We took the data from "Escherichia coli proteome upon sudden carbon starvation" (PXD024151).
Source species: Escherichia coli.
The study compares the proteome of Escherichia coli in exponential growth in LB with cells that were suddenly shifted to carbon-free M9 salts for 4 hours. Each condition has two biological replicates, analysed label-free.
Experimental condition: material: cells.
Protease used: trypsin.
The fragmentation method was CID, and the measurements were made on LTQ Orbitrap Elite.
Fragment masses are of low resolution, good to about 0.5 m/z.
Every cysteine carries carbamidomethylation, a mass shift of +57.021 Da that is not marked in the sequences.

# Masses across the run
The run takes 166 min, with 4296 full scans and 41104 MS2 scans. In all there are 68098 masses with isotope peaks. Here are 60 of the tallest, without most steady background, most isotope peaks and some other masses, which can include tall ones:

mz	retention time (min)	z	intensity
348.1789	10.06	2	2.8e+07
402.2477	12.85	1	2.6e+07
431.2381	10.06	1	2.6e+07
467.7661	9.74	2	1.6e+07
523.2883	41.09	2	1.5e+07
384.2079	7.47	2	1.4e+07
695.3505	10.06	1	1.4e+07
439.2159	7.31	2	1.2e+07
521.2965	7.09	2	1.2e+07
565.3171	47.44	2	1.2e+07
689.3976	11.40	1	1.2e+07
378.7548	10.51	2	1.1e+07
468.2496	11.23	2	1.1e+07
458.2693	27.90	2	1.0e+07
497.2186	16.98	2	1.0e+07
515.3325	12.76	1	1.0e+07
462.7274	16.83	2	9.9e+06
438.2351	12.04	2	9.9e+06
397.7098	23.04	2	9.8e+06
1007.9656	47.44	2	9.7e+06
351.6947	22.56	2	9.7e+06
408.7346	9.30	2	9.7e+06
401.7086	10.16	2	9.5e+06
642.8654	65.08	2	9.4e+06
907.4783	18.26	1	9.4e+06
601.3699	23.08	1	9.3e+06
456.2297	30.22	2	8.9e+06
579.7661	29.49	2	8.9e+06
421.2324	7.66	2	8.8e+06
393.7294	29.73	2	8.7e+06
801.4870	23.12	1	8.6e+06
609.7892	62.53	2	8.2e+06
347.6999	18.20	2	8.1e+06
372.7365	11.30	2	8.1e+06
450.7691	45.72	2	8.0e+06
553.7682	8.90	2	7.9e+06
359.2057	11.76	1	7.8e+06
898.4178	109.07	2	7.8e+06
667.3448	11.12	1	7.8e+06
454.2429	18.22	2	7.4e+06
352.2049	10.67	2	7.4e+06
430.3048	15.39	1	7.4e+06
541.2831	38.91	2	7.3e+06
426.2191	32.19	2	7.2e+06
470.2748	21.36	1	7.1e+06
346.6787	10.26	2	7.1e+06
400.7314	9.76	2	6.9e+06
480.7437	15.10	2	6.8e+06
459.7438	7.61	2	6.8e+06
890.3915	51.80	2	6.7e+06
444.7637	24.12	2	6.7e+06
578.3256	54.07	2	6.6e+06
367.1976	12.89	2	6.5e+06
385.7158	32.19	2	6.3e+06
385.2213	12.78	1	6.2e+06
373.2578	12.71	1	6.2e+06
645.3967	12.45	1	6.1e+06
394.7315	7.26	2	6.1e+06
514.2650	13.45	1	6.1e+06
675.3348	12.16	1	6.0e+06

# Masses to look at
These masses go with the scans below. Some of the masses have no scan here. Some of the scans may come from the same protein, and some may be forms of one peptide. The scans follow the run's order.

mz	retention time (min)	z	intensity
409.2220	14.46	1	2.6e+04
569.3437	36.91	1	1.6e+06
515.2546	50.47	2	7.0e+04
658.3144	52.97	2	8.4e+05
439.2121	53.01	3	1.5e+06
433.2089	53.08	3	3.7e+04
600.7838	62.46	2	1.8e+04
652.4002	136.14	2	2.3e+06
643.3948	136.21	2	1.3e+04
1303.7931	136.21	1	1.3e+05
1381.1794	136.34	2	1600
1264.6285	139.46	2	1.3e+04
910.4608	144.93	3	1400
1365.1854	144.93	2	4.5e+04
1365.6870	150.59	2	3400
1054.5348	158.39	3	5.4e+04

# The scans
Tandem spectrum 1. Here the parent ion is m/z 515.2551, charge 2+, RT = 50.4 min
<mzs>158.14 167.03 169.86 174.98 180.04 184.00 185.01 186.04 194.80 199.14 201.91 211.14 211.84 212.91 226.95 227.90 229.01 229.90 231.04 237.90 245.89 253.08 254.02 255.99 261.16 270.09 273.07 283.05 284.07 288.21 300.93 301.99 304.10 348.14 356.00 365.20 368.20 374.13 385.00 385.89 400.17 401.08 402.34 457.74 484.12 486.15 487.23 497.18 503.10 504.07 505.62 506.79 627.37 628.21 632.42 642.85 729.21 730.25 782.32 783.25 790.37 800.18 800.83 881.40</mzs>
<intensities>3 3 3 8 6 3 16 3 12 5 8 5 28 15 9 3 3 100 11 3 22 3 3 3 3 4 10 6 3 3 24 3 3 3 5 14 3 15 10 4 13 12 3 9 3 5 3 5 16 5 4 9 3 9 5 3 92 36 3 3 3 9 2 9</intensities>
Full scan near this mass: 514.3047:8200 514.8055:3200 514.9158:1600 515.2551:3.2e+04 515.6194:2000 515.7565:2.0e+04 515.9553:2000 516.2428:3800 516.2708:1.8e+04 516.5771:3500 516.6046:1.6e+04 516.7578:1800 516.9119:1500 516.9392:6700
Sequences that fit:
* DNAPEEKAR (0.99)
Assignments: 174.98 y1; 245.89 y2; 374.13 y3; 503.10 y4; 729.21 y6; 365.20 y6^2; 800.18 y7; 457.74 y8^2; 229.90 b2; 300.93 b3; 486.15 y4-NH3; 782.32 y7-H2O; 211.84 b2-H2O; 201.91 a2; 273.07 a3; 504.07 y4 13C; 730.25 y6 13C

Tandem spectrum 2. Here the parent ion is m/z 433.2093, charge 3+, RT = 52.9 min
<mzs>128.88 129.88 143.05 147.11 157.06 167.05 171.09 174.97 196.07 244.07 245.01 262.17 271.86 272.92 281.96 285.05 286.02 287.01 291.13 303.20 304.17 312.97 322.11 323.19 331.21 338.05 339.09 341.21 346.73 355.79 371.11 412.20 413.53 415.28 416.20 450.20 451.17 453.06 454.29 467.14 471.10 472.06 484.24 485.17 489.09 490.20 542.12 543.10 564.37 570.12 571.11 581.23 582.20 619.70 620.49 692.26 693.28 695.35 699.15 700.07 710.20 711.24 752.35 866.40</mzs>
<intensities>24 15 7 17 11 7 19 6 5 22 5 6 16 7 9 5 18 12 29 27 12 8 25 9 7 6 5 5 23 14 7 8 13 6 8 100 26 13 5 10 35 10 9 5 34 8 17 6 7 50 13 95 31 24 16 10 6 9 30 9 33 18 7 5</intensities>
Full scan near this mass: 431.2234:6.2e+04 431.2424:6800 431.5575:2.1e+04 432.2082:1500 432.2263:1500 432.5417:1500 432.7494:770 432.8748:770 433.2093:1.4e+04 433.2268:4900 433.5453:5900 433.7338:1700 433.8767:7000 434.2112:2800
Sequences that fit:
* ST[Dehydrated]CTGVEMFRK (0.50)
* S[Dehydrated]TCTGVEMFRK (0.40)
Assignments for the first candidate: 147.11 y1; 303.20 y2; 450.20 y3; 581.23 y4; 291.13 y4^2; 710.20 y5; 355.79 y5^2; 866.40 y7; 484.24 y8^2; 171.09 b2; 331.21 b3; 489.09 b5; 285.05 y2-H2O; 312.97 b3-H2O; 471.10 b5-H2O; 570.12 b6-H2O; 143.05 a2; 451.17 y3 13C; 472.06 b5-H2O 13C; 490.20 b5 13C; 571.11 b6-H2O 13C; 582.20 y4 13C; 711.24 y5 13C

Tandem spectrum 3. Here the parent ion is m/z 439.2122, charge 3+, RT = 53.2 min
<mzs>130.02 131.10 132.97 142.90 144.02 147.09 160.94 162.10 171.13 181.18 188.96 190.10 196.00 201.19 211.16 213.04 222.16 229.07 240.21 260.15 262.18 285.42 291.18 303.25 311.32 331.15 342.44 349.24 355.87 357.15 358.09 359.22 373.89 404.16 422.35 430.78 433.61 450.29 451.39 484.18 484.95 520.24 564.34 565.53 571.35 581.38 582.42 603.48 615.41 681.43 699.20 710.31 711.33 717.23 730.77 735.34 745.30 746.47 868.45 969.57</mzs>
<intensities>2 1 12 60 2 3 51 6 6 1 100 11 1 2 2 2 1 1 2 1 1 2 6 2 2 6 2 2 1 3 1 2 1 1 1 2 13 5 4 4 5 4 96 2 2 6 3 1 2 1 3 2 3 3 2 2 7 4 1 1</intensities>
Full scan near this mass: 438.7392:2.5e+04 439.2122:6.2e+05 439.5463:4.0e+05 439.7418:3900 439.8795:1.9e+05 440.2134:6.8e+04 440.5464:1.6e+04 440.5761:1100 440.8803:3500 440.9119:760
Sequences that fit:
* STCTGVEMFRK (0.99)
Assignments: 147.09 y1; 450.29 y3; 581.38 y4; 291.18 y4^2; 484.18 y8^2; 564.34 y9^2; 188.96 b2; 349.24 b3; 735.34 b7; 171.13 b2-H2O; 331.15 b3-H2O; 717.23 b7-H2O; 359.22 b7-H2O^2; 160.94 a2; 582.42 y4 13C

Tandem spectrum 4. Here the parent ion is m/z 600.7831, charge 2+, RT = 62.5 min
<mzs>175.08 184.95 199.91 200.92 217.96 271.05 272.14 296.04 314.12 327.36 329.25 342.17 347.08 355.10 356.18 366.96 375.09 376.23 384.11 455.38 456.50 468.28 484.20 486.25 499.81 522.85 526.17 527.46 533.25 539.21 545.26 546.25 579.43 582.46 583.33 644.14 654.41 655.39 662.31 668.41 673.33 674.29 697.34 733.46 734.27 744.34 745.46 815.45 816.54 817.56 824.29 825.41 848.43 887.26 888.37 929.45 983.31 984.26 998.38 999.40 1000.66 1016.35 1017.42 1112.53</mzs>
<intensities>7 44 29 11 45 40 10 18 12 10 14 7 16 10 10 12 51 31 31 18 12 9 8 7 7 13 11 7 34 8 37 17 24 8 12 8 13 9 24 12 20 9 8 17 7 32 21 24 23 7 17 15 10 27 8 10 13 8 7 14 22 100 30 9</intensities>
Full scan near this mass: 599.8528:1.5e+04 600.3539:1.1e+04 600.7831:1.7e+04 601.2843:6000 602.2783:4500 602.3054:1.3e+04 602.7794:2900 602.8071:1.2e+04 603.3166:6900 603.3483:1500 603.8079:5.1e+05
Sequences that fit:
* ALEGD[Dehydrated]AEWEAK (0.50)
* ALE[Dehydrated]GDAEWEAK (0.25)
Assignments for the first candidate: 217.96 y2; 347.08 y3; 533.25 y4; 662.31 y5; 733.46 y6; 887.26 y8; 1016.35 y9; 184.95 b2; 314.12 b3; 468.28 b5; 539.21 b6; 668.41 b7; 983.31 b9; 644.14 y5-H2O; 998.38 y9-H2O; 999.40 y9-NH3; 499.81 y9-H2O^2; 296.04 b3-H2O; 734.27 y6 13C; 888.37 y8 13C; 984.26 b9 13C; 1017.42 y9 13C

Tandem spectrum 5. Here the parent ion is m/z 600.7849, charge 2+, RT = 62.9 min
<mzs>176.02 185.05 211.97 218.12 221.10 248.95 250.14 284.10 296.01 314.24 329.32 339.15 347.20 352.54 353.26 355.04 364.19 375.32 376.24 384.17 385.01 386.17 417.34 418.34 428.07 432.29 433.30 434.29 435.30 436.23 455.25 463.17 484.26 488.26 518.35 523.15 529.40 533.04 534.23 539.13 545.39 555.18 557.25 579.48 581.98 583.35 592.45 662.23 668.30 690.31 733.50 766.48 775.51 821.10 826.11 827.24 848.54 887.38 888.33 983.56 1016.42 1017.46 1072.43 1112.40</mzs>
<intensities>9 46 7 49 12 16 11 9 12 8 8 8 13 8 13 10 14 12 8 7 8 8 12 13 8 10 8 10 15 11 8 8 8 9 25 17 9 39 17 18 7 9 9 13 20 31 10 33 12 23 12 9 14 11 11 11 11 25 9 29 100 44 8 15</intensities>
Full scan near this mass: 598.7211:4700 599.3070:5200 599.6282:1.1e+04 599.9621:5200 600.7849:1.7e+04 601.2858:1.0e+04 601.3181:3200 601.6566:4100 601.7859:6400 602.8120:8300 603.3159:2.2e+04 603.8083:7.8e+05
Sequences that fit:
* ALEGD[Dehydrated]AEWEAK (0.65)
* ALE[Dehydrated]GDAEWEAK (0.15)
Assignments for the first candidate: 218.12 y2; 347.20 y3; 662.23 y5; 887.38 y8; 1016.42 y9; 185.05 b2; 314.24 b3; 539.13 b6; 668.30 b7; 888.33 y8 13C; 1017.46 y9 13C

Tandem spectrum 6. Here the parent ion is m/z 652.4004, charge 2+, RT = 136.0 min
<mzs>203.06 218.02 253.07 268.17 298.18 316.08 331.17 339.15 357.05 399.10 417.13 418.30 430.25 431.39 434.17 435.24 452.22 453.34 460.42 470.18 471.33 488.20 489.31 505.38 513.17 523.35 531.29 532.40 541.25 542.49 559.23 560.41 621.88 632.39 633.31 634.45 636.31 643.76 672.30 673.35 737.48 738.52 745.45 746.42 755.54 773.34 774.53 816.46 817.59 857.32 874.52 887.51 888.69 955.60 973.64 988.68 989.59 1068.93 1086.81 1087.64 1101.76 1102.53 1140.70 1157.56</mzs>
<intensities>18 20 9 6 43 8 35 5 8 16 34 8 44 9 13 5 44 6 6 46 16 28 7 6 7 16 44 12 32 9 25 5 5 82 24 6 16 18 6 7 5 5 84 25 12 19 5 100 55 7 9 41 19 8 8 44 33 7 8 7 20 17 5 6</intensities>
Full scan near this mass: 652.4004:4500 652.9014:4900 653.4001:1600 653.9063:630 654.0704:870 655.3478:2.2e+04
Sequences that fit:
* TTLTAAITTVLAK (0.99)
Assignments: 218.02 y2; 331.17 y3; 430.25 y4; 531.29 y5; 632.39 y6; 745.45 y7; 816.46 y8; 887.51 y9; 988.68 y10; 1101.76 y11; 203.06 b2; 316.08 b3; 417.13 b4; 488.20 b5; 559.23 b6; 672.30 b7; 773.34 b8; 874.52 b9; 973.64 b10; 1157.56 b12; 298.18 b3-H2O; 399.10 b4-H2O; 470.18 b5-H2O; 541.25 b6-H2O; 955.60 b10-H2O; 418.30 b4 13C; 431.39 y4 13C; 471.33 b5-H2O 13C; 489.31 b5 13C; 532.40 y5 13C; 560.41 b6 13C; 633.31 y6 13C; 746.42 y7 13C; 774.53 b8 13C; 817.59 y8 13C; 888.69 y9 13C; 989.59 y10 13C

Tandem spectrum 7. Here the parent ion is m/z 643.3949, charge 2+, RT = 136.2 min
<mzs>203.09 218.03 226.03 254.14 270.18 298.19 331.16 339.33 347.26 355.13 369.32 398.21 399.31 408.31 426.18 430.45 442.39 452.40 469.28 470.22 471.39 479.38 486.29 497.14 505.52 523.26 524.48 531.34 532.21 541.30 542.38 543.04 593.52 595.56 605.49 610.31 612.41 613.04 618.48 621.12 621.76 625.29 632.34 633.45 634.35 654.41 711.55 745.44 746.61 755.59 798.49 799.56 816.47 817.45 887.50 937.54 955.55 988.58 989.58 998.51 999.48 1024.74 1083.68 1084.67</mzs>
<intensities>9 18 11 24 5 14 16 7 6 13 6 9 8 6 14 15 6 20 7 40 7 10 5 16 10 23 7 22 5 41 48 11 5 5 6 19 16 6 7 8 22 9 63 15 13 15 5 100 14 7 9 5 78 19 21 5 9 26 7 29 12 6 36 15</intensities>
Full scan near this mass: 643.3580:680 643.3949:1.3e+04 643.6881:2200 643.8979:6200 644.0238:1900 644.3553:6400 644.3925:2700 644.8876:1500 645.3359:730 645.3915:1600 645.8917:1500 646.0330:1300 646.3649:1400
Relative to scan 6, this peptide measures about 18.01 Da lighter. The peaks in common include that scan's b2, y2, y3, y5, y6, y7, y8 and y9. Shifted by that mass: that scan's b5 to 470.22, b6 to 541.30, b7 to 654.41, b10 to 955.55, y11 to 1083.68.
Sequences that fit:
* TTLT[Dehydrated]AAITTVLAK (0.60)
* TT[Dehydrated]LTAAITTVLAK (0.05)
* T[Dehydrated]TLTAAITTVLAK (0.05)
Assignments for the first candidate: 218.03 y2; 331.16 y3; 531.34 y5; 632.34 y6; 745.44 y7; 816.47 y8; 887.50 y9; 1083.68 y11; 542.38 y11^2; 203.09 b2; 470.22 b5; 541.30 b6; 654.41 b7; 955.55 b10; 798.49 y8-H2O; 298.19 b3-H2O; 523.26 b6-H2O; 937.54 b10-H2O; 471.39 b5 13C; 532.21 y5 13C; 633.45 y6 13C; 746.61 y7 13C; 799.56 y8-H2O 13C; 817.45 y8 13C; 1084.67 y11 13C

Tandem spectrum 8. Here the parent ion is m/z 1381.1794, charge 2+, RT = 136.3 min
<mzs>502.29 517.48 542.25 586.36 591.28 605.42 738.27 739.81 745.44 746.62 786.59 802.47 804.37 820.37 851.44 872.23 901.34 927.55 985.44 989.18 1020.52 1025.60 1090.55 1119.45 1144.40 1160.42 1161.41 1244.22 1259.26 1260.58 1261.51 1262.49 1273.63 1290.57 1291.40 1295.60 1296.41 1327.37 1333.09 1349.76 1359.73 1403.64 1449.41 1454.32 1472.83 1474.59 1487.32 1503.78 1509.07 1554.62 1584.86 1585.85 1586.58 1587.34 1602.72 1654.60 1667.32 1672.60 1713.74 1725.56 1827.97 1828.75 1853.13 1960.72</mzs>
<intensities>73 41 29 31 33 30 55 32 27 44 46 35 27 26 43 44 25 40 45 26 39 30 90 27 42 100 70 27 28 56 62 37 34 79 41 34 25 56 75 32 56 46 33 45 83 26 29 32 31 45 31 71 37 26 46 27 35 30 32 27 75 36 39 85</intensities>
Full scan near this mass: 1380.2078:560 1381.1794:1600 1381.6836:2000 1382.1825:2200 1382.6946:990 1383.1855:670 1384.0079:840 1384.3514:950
Sequences that fit:
* NM[Oxidation]ITGAAQMDGAILVVAATDGPM[Oxidation]PQTR (0.50)
* NMITGAAQM[Oxidation]DGAILVVAATDGPM[Oxidation]PQTR (0.40)
Assignments for the first candidate: 745.44 y6; 802.47 y7; 1160.42 y11; 1584.86 y15; 1827.97 y18; 1290.57 b13; 1403.64 b14; 1672.60 b17; 1474.59 a15; 1161.41 y11 13C; 1291.40 b13 13C

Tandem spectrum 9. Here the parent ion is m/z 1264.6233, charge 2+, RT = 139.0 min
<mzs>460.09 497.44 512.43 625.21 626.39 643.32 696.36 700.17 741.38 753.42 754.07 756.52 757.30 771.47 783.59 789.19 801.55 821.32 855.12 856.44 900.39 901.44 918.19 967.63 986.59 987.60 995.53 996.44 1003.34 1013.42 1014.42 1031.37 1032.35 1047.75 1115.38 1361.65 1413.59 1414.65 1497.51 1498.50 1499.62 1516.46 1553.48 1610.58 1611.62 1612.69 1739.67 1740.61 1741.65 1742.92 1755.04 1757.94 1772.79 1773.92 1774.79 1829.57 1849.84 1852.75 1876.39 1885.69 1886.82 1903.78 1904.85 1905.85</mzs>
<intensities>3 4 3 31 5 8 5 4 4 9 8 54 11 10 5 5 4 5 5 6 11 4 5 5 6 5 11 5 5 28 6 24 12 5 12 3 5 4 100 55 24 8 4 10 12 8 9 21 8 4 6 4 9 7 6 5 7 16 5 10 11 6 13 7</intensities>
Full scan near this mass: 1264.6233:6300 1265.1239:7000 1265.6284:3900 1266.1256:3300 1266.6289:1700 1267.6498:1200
Sequences that fit:
* TTDVTGTIELPEGVEMVMPGD[Dehydrated]NIK (0.35)
Assignments: 625.21 y6; 1115.38 y10; 1497.51 y14; 1610.58 y15; 1739.67 y16; 1852.75 y17; 789.19 b8; 1031.37 b10; 1413.59 b14; 1772.79 b17; 1903.78 b18; 900.39 b9-H2O; 1013.42 b10-H2O; 1885.69 b18-H2O; 1003.34 a10; 626.39 y6 13C; 901.44 b9-H2O 13C; 1014.42 b10-H2O 13C; 1032.35 b10 13C; 1414.65 b14 13C; 1498.50 y14 13C; 1773.92 b17 13C; 1886.82 b18-H2O 13C

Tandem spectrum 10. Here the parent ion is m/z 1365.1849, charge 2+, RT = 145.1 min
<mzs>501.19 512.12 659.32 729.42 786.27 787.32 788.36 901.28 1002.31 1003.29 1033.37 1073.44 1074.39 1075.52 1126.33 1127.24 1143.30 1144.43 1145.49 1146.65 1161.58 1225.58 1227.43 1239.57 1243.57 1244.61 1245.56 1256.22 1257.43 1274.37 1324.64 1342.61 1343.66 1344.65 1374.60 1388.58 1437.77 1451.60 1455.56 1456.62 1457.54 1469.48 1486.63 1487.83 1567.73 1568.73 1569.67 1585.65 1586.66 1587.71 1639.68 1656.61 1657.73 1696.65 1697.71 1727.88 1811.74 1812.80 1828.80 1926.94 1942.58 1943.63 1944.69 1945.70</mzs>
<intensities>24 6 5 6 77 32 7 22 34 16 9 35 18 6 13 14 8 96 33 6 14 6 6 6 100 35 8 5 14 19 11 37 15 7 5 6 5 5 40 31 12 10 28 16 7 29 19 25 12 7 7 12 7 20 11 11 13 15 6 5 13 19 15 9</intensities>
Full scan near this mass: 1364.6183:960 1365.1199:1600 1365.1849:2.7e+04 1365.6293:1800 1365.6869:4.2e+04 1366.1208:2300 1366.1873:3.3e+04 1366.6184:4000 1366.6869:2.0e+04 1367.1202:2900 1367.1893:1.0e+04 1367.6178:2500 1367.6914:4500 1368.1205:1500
Sequences that fit:
* NMITGAAQMDGAILVVAATDGPMPQTR (0.99)
Assignments: 501.19 y4; 729.42 y6; 786.27 y7; 1002.31 y9; 1073.44 y10; 1144.43 y11; 1243.57 y12; 1342.61 y13; 1455.56 y14; 1568.73 y15; 1696.65 y17; 1811.74 y18; 659.32 b7; 1033.37 b10; 1161.58 b12; 1274.37 b13; 1486.63 b15; 1585.65 b16; 1656.61 b17; 1727.88 b18; 1828.80 b19; 1225.58 y12-H2O; 1324.64 y13-H2O; 1437.77 y14-H2O; 1143.30 b12-H2O; 1257.43 b13-NH3; 1567.73 b16-H2O; 1926.94 b20-NH3; 901.28 y8 or b9-NH3; 1126.33 y11-H2O or y23-H2O^2; 1003.29 y9 13C; 1074.39 y10 13C; 1145.49 y11 13C; 1244.61 y12 13C; 1343.66 y13 13C; 1456.62 y14 13C; 1487.83 b15 13C; 1569.67 y15 13C; 1586.66 b16 13C; 1657.73 b17 13C; 1697.71 y17 13C; 1812.80 y18 13C

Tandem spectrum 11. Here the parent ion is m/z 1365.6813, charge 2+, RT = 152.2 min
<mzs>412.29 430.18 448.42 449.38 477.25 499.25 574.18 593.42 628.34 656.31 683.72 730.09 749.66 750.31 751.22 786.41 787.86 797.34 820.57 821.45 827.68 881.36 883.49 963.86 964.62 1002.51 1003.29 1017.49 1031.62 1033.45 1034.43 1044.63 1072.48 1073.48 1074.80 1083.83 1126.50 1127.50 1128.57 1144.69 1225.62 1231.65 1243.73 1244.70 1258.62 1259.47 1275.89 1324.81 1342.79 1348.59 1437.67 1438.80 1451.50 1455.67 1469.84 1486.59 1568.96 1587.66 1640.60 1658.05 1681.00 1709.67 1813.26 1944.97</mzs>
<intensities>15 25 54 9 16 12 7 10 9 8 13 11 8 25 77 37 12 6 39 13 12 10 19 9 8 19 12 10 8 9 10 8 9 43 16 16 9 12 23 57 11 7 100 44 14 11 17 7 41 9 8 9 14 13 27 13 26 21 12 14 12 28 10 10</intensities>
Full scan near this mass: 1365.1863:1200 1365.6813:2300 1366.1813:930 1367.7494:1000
Sequences that fit:
* NMITGAAQ[Deamidated]MDGAILVVAATDGPMPQTR (0.50)
* N[Deamidated]MITGAAQMDGAILVVAATDGPMPQTR (0.10)
* NMITGAAQMDGAILVVAATDGPMPQTR with an M+1 precursor (0.05)
Assignments for the first candidate: 786.41 y7; 1002.51 y9; 1073.48 y10; 1144.69 y11; 1243.73 y12; 1342.79 y13; 1455.67 y14; 1568.96 y15; 820.57 y16^2; 1072.48 y21^2; 1034.43 b10; 1275.89 b13; 1658.05 b17; 1944.97 b20; 883.49 y8-H2O; 1225.62 y12-H2O; 1324.81 y13-H2O; 1437.67 y14-H2O; 1438.80 y14-NH3; 499.25 b5-H2O; 1017.49 b10-NH3; 1258.62 b13-NH3; 1469.84 b15-H2O; 1244.70 y12 13C; 1259.47 b13-NH3 13C

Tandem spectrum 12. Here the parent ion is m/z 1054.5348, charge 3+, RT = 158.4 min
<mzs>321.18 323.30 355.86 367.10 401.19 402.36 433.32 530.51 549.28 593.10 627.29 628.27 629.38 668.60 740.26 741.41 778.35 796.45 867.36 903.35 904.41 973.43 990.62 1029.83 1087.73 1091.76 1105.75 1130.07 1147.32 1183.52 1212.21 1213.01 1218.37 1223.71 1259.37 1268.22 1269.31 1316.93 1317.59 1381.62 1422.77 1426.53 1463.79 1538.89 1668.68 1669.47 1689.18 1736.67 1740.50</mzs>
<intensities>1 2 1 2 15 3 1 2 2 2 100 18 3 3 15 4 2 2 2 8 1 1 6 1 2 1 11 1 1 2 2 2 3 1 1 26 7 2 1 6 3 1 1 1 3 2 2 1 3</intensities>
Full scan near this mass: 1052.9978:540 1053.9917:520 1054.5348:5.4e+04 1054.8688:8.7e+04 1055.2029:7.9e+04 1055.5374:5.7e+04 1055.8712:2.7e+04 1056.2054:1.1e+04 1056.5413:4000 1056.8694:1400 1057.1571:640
Sequences that fit:
* ALEGDAEWEAKILELAGFLDSYIPEPER (0.90)
Assignments: 401.19 y3; 627.29 y5; 740.26 y6; 903.35 y7; 990.62 y8; 1105.75 y9; 1218.37 y10; 1422.77 y12; 1668.68 b15; 1268.22 b23^2; 1381.62 b25^2; 1183.52 b11-NH3; 402.36 y3 13C; 628.27 y5 13C; 741.41 y6 13C; 904.41 y7 13C

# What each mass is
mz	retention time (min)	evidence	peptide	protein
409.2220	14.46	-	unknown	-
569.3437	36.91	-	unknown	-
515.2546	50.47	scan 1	DNAPEEKAR	tufA
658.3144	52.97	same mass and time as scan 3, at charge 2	STCTGVEMFRK	tufA
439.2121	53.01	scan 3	STCTGVEMFRK	tufA
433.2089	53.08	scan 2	ST[Dehydrated]CTGVEMFRK (site uncertain)	tufA
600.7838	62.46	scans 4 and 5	ALEGD[Dehydrated]AEWEAK (site uncertain)	tufA
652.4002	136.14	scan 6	TTLTAAITTVLAK	tufA
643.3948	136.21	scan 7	TTLT[Dehydrated]AAITTVLAK (uncertain)	tufA, if the peptide is right
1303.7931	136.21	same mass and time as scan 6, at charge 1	TTLTAAITTVLAK	tufA
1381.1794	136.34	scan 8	NM[Oxidation]ITGAAQMDGAILVVAATDGPM[Oxidation]PQTR (site uncertain)	tufA
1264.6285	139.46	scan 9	TTDVTGTIELPEGVEMVMPGD[Dehydrated]NIK (only a guess)	tufA, if the peptide is right
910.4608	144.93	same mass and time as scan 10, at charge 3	NMITGAAQMDGAILVVAATDGPMPQTR	tufA
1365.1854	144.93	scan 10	NMITGAAQMDGAILVVAATDGPMPQTR	tufA
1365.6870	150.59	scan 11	NMITGAAQ[Deamidated]MDGAILVVAATDGPMPQTR (only a guess)	tufA, if the peptide is right
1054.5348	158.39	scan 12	ALEGDAEWEAKILELAGFLDSYIPEPER	tufA

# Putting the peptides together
- Scans 1, 2, 3, 5, 6, 8, 10 and 12: 6 peptides of Elongation factor Tu (tufA, P0A6N3). These scans cover residues 26-38, 51-59, 91-117, 178-205 and 254-264 of its 394 residues. Scans 4, 7, 9 and 11 may belong here too.